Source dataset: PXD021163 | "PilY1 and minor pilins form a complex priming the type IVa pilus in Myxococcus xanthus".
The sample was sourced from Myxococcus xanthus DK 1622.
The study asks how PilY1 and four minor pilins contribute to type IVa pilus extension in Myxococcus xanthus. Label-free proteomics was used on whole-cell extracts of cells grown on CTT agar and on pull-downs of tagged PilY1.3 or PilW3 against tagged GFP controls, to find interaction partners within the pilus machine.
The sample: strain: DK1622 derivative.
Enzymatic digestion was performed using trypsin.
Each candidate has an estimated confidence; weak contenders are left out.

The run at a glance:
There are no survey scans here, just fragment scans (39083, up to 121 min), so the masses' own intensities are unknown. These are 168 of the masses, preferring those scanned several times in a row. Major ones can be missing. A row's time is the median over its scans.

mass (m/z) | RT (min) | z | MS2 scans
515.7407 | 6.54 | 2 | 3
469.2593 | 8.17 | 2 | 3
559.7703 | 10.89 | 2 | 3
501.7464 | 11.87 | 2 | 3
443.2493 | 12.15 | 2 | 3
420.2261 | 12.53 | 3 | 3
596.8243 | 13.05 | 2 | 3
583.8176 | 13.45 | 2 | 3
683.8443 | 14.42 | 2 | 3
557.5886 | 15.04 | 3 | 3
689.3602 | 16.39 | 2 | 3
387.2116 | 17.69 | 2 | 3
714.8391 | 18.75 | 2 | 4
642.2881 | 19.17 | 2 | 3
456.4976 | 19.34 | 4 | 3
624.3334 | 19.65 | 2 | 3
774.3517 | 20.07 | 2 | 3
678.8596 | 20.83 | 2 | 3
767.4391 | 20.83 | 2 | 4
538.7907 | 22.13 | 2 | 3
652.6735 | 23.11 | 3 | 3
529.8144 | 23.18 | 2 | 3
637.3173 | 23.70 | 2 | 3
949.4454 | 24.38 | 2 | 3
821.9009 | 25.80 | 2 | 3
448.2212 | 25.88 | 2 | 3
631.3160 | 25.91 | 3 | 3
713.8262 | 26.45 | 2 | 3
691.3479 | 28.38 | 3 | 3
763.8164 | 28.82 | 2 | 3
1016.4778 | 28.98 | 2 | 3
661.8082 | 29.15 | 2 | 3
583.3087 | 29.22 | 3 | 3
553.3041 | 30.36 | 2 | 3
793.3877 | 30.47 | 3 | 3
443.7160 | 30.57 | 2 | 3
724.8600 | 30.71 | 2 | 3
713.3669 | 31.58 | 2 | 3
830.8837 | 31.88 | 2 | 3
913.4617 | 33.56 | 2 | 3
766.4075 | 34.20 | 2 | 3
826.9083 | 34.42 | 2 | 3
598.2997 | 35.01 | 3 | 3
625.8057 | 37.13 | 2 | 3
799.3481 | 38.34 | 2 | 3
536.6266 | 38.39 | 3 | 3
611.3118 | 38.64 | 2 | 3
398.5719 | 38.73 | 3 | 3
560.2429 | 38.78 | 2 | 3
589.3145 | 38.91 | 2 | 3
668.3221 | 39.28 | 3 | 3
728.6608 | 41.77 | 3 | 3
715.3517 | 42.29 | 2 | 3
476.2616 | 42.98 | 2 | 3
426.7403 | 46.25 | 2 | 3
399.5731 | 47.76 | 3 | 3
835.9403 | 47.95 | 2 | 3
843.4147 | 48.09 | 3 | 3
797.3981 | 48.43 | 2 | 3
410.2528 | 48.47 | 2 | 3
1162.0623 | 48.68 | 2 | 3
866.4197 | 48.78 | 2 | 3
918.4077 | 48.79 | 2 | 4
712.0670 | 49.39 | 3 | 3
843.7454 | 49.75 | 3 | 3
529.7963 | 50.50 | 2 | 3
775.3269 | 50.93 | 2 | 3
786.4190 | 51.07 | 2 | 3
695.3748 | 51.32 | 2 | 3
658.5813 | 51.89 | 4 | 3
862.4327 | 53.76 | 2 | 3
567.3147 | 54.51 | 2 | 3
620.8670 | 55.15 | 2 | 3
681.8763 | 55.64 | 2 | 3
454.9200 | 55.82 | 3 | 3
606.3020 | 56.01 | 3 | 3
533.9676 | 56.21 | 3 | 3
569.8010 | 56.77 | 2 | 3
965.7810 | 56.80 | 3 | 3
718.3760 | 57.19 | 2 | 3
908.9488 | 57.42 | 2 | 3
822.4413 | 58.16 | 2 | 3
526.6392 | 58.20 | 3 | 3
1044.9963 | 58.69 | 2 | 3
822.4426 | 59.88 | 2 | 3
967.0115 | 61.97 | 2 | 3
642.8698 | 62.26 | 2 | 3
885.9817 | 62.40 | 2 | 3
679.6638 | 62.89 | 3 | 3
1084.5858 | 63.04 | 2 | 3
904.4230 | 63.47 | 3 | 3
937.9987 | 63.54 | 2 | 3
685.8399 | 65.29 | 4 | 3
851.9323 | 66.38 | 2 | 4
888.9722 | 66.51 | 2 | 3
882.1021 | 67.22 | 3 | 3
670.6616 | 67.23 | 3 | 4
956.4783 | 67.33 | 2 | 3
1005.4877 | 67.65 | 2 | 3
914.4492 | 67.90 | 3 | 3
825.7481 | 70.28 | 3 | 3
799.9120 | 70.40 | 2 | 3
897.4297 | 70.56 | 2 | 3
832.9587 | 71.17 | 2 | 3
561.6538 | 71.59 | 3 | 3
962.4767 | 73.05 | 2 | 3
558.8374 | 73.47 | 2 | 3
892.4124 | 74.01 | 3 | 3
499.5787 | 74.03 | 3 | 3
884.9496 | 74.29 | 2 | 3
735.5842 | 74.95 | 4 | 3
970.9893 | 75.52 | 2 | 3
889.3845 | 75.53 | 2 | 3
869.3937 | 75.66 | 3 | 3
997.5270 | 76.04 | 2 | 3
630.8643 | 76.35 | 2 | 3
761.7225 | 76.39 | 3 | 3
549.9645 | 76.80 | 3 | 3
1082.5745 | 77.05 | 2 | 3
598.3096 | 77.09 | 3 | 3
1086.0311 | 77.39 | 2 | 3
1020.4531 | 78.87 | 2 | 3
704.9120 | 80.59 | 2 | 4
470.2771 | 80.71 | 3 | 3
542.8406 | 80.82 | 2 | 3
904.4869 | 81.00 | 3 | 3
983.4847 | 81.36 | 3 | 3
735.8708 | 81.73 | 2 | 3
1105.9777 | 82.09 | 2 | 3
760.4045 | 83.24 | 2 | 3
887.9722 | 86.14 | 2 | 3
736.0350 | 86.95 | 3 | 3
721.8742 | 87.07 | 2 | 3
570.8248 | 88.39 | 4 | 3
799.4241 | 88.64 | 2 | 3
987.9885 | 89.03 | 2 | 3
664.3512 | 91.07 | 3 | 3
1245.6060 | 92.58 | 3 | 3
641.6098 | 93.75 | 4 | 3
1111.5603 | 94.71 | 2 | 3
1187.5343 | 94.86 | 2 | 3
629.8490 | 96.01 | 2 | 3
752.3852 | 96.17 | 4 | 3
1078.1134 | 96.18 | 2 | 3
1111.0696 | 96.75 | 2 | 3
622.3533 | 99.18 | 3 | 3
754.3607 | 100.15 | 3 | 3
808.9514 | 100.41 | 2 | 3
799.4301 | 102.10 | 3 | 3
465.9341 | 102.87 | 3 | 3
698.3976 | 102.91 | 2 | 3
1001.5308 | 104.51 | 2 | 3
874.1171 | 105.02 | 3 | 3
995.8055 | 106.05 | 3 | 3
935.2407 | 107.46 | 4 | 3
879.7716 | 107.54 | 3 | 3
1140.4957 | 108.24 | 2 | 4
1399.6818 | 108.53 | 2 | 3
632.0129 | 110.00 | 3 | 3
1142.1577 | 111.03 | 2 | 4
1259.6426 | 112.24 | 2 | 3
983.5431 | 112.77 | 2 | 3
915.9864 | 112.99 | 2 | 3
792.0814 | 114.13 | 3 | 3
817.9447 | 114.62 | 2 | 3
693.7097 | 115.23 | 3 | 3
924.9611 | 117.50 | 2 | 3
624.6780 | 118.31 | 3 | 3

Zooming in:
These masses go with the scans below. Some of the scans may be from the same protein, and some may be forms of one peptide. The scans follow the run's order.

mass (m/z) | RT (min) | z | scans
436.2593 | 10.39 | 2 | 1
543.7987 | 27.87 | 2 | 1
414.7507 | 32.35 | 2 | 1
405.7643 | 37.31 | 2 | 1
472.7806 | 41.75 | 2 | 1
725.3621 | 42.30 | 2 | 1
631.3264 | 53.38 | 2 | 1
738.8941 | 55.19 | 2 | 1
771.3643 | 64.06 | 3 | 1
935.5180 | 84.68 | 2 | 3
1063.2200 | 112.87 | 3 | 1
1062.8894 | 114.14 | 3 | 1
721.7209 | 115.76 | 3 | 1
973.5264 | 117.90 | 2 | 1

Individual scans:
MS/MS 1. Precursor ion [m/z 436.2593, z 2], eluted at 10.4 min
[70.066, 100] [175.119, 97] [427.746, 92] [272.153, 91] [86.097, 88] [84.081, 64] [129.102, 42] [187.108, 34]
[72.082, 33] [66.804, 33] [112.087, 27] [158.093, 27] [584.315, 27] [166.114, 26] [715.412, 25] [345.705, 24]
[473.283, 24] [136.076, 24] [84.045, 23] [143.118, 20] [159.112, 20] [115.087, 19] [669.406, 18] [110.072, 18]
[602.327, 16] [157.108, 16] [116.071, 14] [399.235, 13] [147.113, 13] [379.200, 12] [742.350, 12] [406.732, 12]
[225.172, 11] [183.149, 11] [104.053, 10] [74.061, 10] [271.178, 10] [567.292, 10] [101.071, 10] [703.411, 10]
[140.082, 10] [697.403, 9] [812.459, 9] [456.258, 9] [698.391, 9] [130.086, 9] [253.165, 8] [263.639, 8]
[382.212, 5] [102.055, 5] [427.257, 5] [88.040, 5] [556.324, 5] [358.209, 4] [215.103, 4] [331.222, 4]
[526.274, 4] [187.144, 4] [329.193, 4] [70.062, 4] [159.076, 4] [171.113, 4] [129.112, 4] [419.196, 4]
Interpreted peaks: y1 175.119, y4 473.283, y5 602.327, y6 715.412, y6++ 358.209, b3 399.235, b4 456.258, b5 584.315, b6 697.403, y1-H2O 157.108, y1-NH3 158.093, y2-NH3 271.178, y6-NH3 698.391, b2-NH3 253.165, b3-NH3 382.212, b5-NH3 567.292, a1 129.112, a5 556.324, a6 669.406, precursor-H2O++ 427.257, precursor-NH3++ 427.746, Imm-E-H2O 84.045, Imm-L/I 86.097, Imm-Q 101.071, Imm-E 102.055, Imm-R-NH3 112.087
Interpretation: RLEGQLR - 0.99
From: ATPase, AAA family (MXAN_3195, Q1D7H7)

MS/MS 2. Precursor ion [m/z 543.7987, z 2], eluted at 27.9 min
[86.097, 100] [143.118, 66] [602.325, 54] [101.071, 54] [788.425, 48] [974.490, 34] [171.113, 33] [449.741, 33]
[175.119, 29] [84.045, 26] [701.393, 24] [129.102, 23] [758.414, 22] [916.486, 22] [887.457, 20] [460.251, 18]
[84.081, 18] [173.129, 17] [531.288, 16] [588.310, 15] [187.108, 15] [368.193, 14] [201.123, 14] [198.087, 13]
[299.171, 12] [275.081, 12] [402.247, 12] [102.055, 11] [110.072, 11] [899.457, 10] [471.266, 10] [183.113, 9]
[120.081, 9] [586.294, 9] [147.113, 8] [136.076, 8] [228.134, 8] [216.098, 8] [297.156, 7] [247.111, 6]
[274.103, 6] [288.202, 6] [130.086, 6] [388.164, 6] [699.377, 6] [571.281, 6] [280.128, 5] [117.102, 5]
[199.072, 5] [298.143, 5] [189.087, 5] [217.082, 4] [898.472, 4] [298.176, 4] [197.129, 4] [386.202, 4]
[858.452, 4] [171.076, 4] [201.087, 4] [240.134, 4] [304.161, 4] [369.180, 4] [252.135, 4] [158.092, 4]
Interpreted peaks: y1 175.119, y2 288.202, y3 402.247, y4 531.288, y5 602.325, y6 701.393, y7 788.425, y8 916.486, b2 171.113, b3 299.171, b4 386.202, y1-NH3 158.092, y8-H2O 898.472, y8-NH3 899.457, y8-H2O++ 449.741, b4-H2O 368.193, b4-NH3 369.180, a2 143.118, internal SV 187.108, internal QS-H2O 198.087, internal AE 201.087, internal QS 216.098, internal VQ 228.134, Imm-E-H2O 84.045, Imm-L/I 86.097, Imm-Q 101.071, Imm-E 102.055
Interpretation: AVQSVAENLR - 0.99
From: ATPase, AAA family (MXAN_3195, Q1D7H7)
Another precursor seems to contribute: ISEGLQGVER [z=2] - b2 201.123, y2 304.161, y4 460.251, y5 588.310, y7 758.414, y8 887.457, y9 974.490

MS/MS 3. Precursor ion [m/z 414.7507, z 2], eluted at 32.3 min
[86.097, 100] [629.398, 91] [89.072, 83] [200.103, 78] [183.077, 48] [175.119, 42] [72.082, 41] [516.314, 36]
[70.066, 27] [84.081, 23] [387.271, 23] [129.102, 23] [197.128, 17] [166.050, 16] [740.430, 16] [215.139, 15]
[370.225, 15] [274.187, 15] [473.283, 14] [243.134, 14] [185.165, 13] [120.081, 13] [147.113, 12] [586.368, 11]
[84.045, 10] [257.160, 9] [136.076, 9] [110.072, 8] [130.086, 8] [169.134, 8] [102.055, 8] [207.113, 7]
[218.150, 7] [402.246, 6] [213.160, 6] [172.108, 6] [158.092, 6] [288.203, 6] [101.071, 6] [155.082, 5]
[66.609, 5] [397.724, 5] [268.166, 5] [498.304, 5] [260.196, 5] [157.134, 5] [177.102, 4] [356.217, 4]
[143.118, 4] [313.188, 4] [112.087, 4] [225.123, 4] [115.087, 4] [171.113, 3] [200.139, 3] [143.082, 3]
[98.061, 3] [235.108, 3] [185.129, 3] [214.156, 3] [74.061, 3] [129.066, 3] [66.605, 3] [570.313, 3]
Interpreted peaks: y1 175.119, y2 274.187, y3 387.271, y4 516.314, y5 629.398, b2 200.103, b3 313.188, y1-NH3 158.092, y2-NH3 257.160, y4-H2O 498.304, y6-NH3 740.430, y6-H2O++ 370.225, b2-NH3 183.077, a2 172.108, internal IV-CO 185.165, internal IV 213.160, internal LE-CO 215.139, internal LE-H2O 225.123, internal LE 243.134, internal LEI 356.217, Imm-V 72.082, Imm-E-H2O 84.045, Imm-L/I 86.097, Imm-Q 101.071, Imm-E 102.055, Imm-R-NH3 112.087
Interpretation: AQLEIVR - 0.99
From: ATPase, AAA family (MXAN_3195, Q1D7H7)

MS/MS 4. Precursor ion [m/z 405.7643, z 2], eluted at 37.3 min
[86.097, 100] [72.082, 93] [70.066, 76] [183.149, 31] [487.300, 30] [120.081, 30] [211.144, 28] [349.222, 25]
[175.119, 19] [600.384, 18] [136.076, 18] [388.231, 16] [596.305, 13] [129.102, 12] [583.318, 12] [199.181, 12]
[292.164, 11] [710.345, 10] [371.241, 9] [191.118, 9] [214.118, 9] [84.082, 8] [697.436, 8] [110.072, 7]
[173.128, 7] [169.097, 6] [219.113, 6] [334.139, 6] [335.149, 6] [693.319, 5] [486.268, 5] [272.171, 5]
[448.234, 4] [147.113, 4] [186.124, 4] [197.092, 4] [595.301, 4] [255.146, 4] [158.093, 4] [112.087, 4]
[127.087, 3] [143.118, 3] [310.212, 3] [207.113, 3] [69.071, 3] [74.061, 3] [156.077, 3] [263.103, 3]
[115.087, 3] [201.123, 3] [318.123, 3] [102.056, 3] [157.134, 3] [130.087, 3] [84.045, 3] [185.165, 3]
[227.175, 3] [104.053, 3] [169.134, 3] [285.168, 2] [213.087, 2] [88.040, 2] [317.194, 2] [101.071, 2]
Interpreted peaks: y1 175.119, y3 317.194, y4 388.231, y5 487.300, y6 600.384, y7 697.436, y7++ 349.222, b2 211.144, y1-NH3 158.093, a2 183.149, internal AAA 214.118, internal PLV 310.212, Imm-P 70.066, Imm-V 72.082, Imm-L/I 86.097, Imm-R-NH3 112.087
Interpretation: IPLVAAAR - 0.99
From: ATPase, AAA family (MXAN_3195, Q1D7H7)

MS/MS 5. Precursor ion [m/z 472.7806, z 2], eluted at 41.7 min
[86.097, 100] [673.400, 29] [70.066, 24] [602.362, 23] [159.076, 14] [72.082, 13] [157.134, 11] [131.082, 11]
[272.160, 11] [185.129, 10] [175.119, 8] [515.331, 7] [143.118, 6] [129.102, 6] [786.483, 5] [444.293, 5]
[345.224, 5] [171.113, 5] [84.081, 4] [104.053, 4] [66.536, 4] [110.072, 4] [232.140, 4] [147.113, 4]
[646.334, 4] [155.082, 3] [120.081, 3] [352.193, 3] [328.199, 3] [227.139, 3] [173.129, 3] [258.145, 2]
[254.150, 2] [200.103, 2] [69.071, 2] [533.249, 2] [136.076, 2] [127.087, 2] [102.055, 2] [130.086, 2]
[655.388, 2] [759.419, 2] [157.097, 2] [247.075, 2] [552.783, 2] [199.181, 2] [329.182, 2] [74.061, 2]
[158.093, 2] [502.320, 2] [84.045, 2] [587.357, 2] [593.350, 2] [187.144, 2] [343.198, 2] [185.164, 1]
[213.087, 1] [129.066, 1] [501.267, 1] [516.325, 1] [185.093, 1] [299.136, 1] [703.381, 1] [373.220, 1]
Interpreted peaks: y1 175.119, y2 232.140, y3 345.224, y4 444.293, y5 515.331, y6 602.362, y7 673.400, y8 786.483, b2 159.076, b3 272.160, b4 343.198, b6 501.267, y1-NH3 158.093, y3-NH3 328.199, y7-H2O 655.388, b3-H2O 254.150, a2 131.082, internal AV-CO 143.118, internal AV 171.113, internal SAV 258.145, internal ASAV 329.182, Imm-V 72.082, Imm-L/I 86.097
Interpretation: SAIASAVLGR - 0.99
From: ATPase, AAA family (MXAN_3195, Q1D7H7)
Another precursor seems to contribute: ALILC[+57.0215]PTR [z=2] - b2 185.129, y3 373.220, y4 533.249, y5 646.334, y6 759.419

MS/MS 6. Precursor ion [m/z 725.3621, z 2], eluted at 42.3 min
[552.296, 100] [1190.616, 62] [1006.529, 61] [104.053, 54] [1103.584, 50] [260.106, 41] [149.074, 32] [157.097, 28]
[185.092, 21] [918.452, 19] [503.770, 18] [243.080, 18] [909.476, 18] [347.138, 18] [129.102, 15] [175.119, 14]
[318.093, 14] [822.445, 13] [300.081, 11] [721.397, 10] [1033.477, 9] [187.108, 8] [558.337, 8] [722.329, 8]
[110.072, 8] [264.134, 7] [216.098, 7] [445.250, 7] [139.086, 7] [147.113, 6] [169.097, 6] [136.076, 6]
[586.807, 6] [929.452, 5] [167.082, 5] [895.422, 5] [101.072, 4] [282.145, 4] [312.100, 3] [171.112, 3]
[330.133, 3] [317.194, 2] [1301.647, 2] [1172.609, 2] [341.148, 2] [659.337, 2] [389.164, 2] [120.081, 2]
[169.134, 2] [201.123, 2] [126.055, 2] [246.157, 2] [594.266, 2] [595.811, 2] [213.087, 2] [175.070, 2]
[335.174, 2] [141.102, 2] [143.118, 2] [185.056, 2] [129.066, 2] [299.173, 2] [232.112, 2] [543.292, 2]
Interpreted peaks: y1 175.119, y2 246.157, y3 317.194, y4 445.250, y5 558.337, y6 721.397, y7 822.445, y8 909.476, y9 1006.529, y9++ 503.770, y10 1103.584, y10++ 552.296, y11 1190.616, y11++ 595.811, b2 260.106, b3 347.138, y10-H2O++ 543.292, y11-H2O 1172.609, y11-H2O++ 586.807, y12-NH3 1301.647, b2-NH3 243.080, a2 232.112, internal SP-CO 157.097, internal SP-H2O 167.082, internal SP 185.092, internal QS 216.098, internal SPP-H2O 264.134, internal SPP 282.145, internal PPSTYL 659.337, Imm-Q 101.072, Imm-M 104.053, Imm-Y 136.076
Interpretation: MQSPPSTYLQAAR - 0.99
From: ATPase, AAA family (MXAN_3195, Q1D7H7)

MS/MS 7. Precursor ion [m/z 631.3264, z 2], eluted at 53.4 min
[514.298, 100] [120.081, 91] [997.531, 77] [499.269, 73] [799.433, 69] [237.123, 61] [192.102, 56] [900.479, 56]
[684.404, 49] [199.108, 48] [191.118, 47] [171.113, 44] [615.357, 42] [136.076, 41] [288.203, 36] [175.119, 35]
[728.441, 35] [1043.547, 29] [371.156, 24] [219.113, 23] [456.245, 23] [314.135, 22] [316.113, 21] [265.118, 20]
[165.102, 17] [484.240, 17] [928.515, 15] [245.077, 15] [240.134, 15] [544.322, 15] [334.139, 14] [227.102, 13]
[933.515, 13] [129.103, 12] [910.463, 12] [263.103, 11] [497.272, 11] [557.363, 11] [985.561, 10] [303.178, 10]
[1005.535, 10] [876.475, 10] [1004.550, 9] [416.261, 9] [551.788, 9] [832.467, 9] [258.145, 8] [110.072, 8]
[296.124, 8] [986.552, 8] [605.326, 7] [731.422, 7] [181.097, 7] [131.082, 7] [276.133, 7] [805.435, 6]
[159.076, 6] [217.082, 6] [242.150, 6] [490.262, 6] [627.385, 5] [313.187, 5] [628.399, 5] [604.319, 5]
Interpreted peaks: y1 175.119, y2 303.178, y3 416.261, y4 544.322, y5 615.357, y6 728.441, y8 928.515, y9 1043.547, b2 219.113, b3 334.139, a2 191.118, internal LAQ 313.187, internal DEA 316.113, Imm-F 120.081
Interpretation: AFDEALAQIQR - 0.90
From: ATPase, AAA family (MXAN_3195, Q1D7H7)

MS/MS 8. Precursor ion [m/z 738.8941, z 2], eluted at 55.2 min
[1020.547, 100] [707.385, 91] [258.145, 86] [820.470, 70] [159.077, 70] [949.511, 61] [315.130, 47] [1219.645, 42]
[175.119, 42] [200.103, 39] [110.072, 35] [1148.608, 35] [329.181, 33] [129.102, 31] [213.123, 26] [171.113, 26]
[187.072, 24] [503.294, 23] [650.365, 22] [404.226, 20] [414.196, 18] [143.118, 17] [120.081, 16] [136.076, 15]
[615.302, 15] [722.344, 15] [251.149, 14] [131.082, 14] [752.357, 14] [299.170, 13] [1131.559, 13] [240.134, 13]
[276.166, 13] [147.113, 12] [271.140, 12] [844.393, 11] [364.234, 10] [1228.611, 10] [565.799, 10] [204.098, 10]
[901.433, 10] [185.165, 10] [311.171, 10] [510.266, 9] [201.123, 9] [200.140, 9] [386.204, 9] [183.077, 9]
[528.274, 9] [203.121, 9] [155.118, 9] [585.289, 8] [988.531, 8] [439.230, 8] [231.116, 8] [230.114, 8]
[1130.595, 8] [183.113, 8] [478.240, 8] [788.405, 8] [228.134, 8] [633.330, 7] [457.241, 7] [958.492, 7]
Interpreted peaks: y1 175.119, y2 276.166, y3 404.226, y4 503.294, y5 650.365, y6 707.385, y7 820.470, y8 949.511, y9 1020.547, y10 1148.608, y11 1219.645, b2 159.077, b3 258.145, b4 329.181, b5 457.241, b6 528.274, y5-NH3 633.330, y10-H2O 1130.595, y10-H2O++ 565.799, b3-H2O 240.134, b4-H2O 311.171, b5-H2O 439.230, b6-H2O 510.266, a2 131.082, internal AV-CO 143.118, internal AV 171.113, internal AQ 200.103, internal VQ-CO 200.140, internal VQ 228.134, internal QT 230.114, internal AQA 271.140, internal VAQ 299.170, Imm-F 120.081
Interpretation: SAVAQAELGFVQTR - 0.99
From: ATPase, AAA family (MXAN_3195, Q1D7H7)

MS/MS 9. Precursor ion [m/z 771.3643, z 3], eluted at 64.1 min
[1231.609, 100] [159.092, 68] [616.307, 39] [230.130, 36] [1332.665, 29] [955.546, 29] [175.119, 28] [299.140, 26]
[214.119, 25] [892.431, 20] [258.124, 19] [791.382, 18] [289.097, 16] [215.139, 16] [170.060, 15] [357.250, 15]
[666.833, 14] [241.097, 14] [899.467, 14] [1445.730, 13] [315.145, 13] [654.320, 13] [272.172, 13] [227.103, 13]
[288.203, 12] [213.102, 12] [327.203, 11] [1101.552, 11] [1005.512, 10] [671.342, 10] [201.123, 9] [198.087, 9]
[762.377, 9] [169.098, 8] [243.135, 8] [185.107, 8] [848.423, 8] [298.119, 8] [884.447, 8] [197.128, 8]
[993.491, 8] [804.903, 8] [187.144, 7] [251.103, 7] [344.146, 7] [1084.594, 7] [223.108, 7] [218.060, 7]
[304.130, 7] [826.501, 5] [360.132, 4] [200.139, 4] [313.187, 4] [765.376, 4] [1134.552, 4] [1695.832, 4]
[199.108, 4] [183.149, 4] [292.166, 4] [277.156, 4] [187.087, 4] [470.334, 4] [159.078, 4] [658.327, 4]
Interpreted peaks: y1 175.119, y5 654.320, y6 791.382, y7 892.431, y8 1005.512, y9 1134.552, y10 1231.609, y10++ 616.307, y11 1332.665, y11++ 666.833, y12 1445.730, y13++ 804.903, y14 1695.832, y14++ 848.423, b2 258.124, b3 315.145, y11-NH3++ 658.327, a2 230.130, internal AS 159.078, internal LT-CO 187.144, internal LT-H2O 197.128, internal TP 199.108, internal LT 215.139, internal GC[+57.0215] 218.060, internal SY-CO 223.108, internal PE 227.103, internal EL 243.135, internal SY 251.103, internal YL 277.156, internal AGC[+57.0215] 289.097, internal AGC[+57.0215]A 360.132, Imm-W 159.092
Interpretation: WAGC[+57.0215]AASYLTPELTHNTTYR - 0.99
From: Conserved domain protein (MXAN_4798, Q1D314)

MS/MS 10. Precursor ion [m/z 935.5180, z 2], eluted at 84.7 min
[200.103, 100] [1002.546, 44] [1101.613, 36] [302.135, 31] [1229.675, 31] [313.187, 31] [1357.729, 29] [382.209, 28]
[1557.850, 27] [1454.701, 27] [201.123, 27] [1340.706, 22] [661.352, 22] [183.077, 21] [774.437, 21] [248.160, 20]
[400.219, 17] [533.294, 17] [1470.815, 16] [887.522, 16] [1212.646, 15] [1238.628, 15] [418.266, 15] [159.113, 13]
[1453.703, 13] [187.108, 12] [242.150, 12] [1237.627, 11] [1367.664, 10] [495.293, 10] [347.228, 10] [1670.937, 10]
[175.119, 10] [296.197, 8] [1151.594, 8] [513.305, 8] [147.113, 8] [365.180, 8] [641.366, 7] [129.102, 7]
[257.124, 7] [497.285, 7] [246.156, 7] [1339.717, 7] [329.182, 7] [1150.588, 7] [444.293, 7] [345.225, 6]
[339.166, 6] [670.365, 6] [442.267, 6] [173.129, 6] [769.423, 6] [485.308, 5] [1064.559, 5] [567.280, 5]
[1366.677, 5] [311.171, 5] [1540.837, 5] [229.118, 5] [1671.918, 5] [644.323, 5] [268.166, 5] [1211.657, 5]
Interpreted peaks: y1 147.113, y2 248.160, y3 347.228, y4 418.266, y5 533.294, y6 661.352, y7 774.437, y8 887.522, y9 1002.546, y10 1101.613, y11 1229.675, y12 1357.729, y13 1470.815, y14 1557.850, y15 1670.937, b2 200.103, b3 313.187, b4 400.219, b5 513.305, b6 641.366, b7 769.423, y1-H2O 129.102, y6-NH3 644.323, y11-H2O 1211.657, y11-NH3 1212.646, y12-H2O 1339.717, y12-NH3 1340.706, y12-H2O++ 670.365, b2-NH3 183.077, b4-H2O 382.209, b5-H2O 495.293, a5 485.308, internal LS-CO 173.129, internal LS 201.123, internal DL 229.118, internal QL 242.150, internal QQ 257.124, internal QLS-H2O 311.171, internal QLS 329.182, internal QLSL 442.267
Interpretation: AQLSLQQVDLLQDAVTK - 0.99
From: ATPase, AAA family (MXAN_3195, Q1D7H7)

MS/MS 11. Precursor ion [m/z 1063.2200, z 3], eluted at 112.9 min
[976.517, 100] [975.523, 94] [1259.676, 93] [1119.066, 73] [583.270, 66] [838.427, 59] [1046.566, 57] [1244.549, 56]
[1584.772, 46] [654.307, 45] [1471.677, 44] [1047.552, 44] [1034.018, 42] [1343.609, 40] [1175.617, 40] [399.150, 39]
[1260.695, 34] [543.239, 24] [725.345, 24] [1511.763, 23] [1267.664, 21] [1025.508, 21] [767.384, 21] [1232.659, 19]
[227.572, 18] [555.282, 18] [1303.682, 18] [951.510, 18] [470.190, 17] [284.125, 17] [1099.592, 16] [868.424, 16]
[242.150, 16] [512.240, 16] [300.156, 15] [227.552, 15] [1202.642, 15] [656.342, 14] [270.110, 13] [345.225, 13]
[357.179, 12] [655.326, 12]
Interpreted peaks: y3 345.225, y9 975.523, y10 1046.566, y12 1202.642, y13 1259.676, y15 1511.763, y20++ 976.517, y21++ 1034.018, y23++ 1119.066, y24++ 1175.617, y26++ 1267.664, b3 284.125, b5 470.190, b6 583.270, b7 654.307, b8 725.345, b9 838.427, b10 951.510, y21-NH3++ 1025.508, internal QL 242.150, internal PDG 270.110, internal GEL 300.156, internal PDGE 399.150
Interpretation: APDGELAALLGLDGQLAAN[+0.9840]HGGVAPGFLSEAVR - 0.85; alternatively anything else - 0.15
From: ATPase, AAA family (MXAN_3195, Q1D7H7)

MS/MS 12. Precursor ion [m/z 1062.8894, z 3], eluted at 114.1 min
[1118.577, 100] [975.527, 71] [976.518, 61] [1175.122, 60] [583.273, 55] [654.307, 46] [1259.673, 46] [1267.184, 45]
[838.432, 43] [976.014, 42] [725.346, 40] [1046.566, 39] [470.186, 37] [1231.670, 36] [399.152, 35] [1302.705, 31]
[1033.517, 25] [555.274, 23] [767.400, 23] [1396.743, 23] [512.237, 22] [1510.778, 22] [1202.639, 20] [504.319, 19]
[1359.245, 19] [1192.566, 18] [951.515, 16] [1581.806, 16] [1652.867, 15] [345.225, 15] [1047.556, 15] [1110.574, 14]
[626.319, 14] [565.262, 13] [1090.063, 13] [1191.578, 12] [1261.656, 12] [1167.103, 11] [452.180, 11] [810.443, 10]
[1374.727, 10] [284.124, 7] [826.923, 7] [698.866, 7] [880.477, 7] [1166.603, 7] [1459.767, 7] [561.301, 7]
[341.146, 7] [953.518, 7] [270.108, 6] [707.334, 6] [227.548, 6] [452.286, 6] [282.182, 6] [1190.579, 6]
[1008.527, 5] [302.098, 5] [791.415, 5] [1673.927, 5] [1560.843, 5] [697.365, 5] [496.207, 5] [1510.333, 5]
Compared with scan 11, the neutral mass is about 0.99 Da lighter. Shared peaks include that scan's b8, b9, b10, y3, y9, y10, y12 and y13. Shifted by that mass, divided by the ion's charge: scan 11's y15 to 1510.778, y20++ to 976.014, y21++ to 1033.517, y23++ to 1118.577, y24++ to 1175.122.
Interpreted peaks: y3 345.225, y5 561.301, y9 975.527, y10 1046.566, y12 1202.639, y13 1259.673, y14 1396.743, y14++ 698.866, y15 1510.778, y16 1581.806, y16++ 791.415, y17 1652.867, y17++ 826.923, y20++ 976.014, y21++ 1033.517, y22++ 1090.063, y23++ 1118.577, y24++ 1175.122, y25++ 1231.670, y26++ 1267.184, y27++ 1302.705, y28++ 1359.245, b3 284.124, b4 341.146, b5 470.186, b6 583.273, b7 654.307, b8 725.346, b9 838.432, b10 951.515, b11 1008.527, y24-NH3++ 1166.603, b5-H2O 452.180, b6-H2O 565.262, b8-H2O 707.334, a6 555.274, a7 626.319, internal PDG 270.108, internal DGE 302.098, internal PDGE 399.152, internal PDGEL 512.237, y20++ isotope 976.518, y24-NH3++ isotope 1167.103
Interpretation: APDGELAALLGLDGQLAANHGGVAPGFLSEAVR - 0.99
From: ATPase, AAA family (MXAN_3195, Q1D7H7)

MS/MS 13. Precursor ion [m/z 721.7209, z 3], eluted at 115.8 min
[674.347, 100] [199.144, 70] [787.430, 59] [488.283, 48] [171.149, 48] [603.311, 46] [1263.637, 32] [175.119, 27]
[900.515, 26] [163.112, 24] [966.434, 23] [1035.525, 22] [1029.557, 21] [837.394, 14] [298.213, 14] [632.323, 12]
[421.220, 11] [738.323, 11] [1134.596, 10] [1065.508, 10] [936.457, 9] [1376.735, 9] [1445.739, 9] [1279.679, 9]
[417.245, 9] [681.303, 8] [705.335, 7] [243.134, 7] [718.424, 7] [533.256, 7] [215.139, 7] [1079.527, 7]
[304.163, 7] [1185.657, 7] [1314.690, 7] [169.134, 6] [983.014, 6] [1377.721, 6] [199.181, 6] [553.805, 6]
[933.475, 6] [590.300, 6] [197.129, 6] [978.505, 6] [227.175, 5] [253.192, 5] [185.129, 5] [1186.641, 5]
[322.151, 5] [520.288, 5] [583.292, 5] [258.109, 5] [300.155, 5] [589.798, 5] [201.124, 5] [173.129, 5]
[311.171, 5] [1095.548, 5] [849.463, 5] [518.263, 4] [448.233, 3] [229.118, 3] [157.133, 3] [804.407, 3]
Interpreted peaks: y1 175.119, y2 304.163, y3 417.245, y4 488.283, y5 603.311, y6 674.347, y7 787.430, y8 900.515, y9 1029.557, y11 1185.657, y12 1314.690, y13 1445.739, y17++ 933.475, y18++ 983.014, b2 199.144, b3 298.213, b7 718.424, b8 849.463, b9 978.505, b10 1035.525, b10++ 518.263, b11 1134.596, b12 1263.637, b12++ 632.323, b13 1376.735, a2 171.149, internal LA-CO 157.133, internal VP-CO 169.134, internal LA 185.129, internal VP 197.129, internal LL-CO 199.181, internal VE-CO 201.124, internal EL-CO 215.139, internal LL 227.175, internal VE 229.118, internal EL 243.134, internal ADA 258.109, internal LAD 300.155, internal PSH 322.151, internal VPSH 421.220, internal PSHVME 681.303
Interpretation: VVVPSHVMEGVELLADALER - 0.99
From: ATPase, AAA family (MXAN_3195, Q1D7H7)

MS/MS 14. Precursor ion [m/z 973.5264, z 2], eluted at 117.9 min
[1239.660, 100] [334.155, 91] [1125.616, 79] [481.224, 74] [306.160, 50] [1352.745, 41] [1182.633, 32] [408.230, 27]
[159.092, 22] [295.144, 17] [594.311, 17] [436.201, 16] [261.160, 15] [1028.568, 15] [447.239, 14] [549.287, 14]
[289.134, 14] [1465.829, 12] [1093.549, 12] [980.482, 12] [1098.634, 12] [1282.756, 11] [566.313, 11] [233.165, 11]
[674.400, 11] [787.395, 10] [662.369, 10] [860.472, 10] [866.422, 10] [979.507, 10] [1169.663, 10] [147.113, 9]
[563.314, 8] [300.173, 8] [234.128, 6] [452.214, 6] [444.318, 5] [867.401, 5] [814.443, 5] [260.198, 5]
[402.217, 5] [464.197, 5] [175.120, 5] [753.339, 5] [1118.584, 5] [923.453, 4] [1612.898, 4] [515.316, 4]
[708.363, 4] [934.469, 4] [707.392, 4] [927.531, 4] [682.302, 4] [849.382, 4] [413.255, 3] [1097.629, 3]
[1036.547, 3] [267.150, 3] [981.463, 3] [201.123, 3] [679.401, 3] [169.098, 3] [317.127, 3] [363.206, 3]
Interpreted peaks: y1 147.113, y2 260.198, y4 444.318, y8 860.472, y10 1028.568, y11 1125.616, y11++ 563.314, y12 1182.633, y13 1239.660, y14 1352.745, y15 1465.829, y16 1612.898, b2 334.155, b3 481.224, b4 594.311, b5 707.392, a2 306.160, a4 566.313, a5 679.401, internal PA 169.098, internal FL-CO 233.165, internal FL 261.160, internal FF-CO 267.150, internal FF 295.144, internal FFL 408.230, internal PPAGE 452.214, Imm-W 159.092
Interpretation: WFFLLGGPPAGETEALLK - 0.99
From: ATPase, AAA family (MXAN_3195, Q1D7H7)

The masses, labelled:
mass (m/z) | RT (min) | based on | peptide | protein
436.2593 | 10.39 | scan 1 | RLEGQLR | ATPase, AAA family (Q1D7H7)
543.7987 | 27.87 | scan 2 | AVQSVAENLR | ATPase, AAA family (Q1D7H7)
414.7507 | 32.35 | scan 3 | AQLEIVR | ATPase, AAA family (Q1D7H7)
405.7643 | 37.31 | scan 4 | IPLVAAAR | ATPase, AAA family (Q1D7H7)
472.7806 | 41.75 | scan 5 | SAIASAVLGR | ATPase, AAA family (Q1D7H7)
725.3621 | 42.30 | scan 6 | MQSPPSTYLQAAR | ATPase, AAA family (Q1D7H7)
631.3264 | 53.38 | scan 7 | AFDEALAQIQR | ATPase, AAA family (Q1D7H7)
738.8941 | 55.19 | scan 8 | SAVAQAELGFVQTR | ATPase, AAA family (Q1D7H7)
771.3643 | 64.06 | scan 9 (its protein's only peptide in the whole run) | WAGC[+57.0215]AASYLTPELTHNTTYR | Conserved domain protein (Q1D314) (rests on one peptide)
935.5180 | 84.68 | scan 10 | AQLSLQQVDLLQDAVTK | ATPase, AAA family (Q1D7H7)
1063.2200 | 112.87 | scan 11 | APDGELAALLGLDGQLAAN[+0.9840]HGGVAPGFLSEAVR | ATPase, AAA family (Q1D7H7)
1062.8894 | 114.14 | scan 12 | APDGELAALLGLDGQLAANHGGVAPGFLSEAVR | ATPase, AAA family (Q1D7H7)
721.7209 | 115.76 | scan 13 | VVVPSHVMEGVELLADALER | ATPase, AAA family (Q1D7H7)
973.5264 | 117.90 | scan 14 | WFFLLGGPPAGETEALLK | ATPase, AAA family (Q1D7H7)

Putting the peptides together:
- Scans 1, 2, 3, 4, 5, 6, 7, 8, 10, 11, 12, 13 and 14: 12 peptides of ATPase, AAA family (MXAN_3195, Q1D7H7). These scans cover residues 1-13, 57-66, 218-254, 313-330, 339-345, 350-360, 416-423, 631-640, 699-745 and 817-823 of its 843 residues.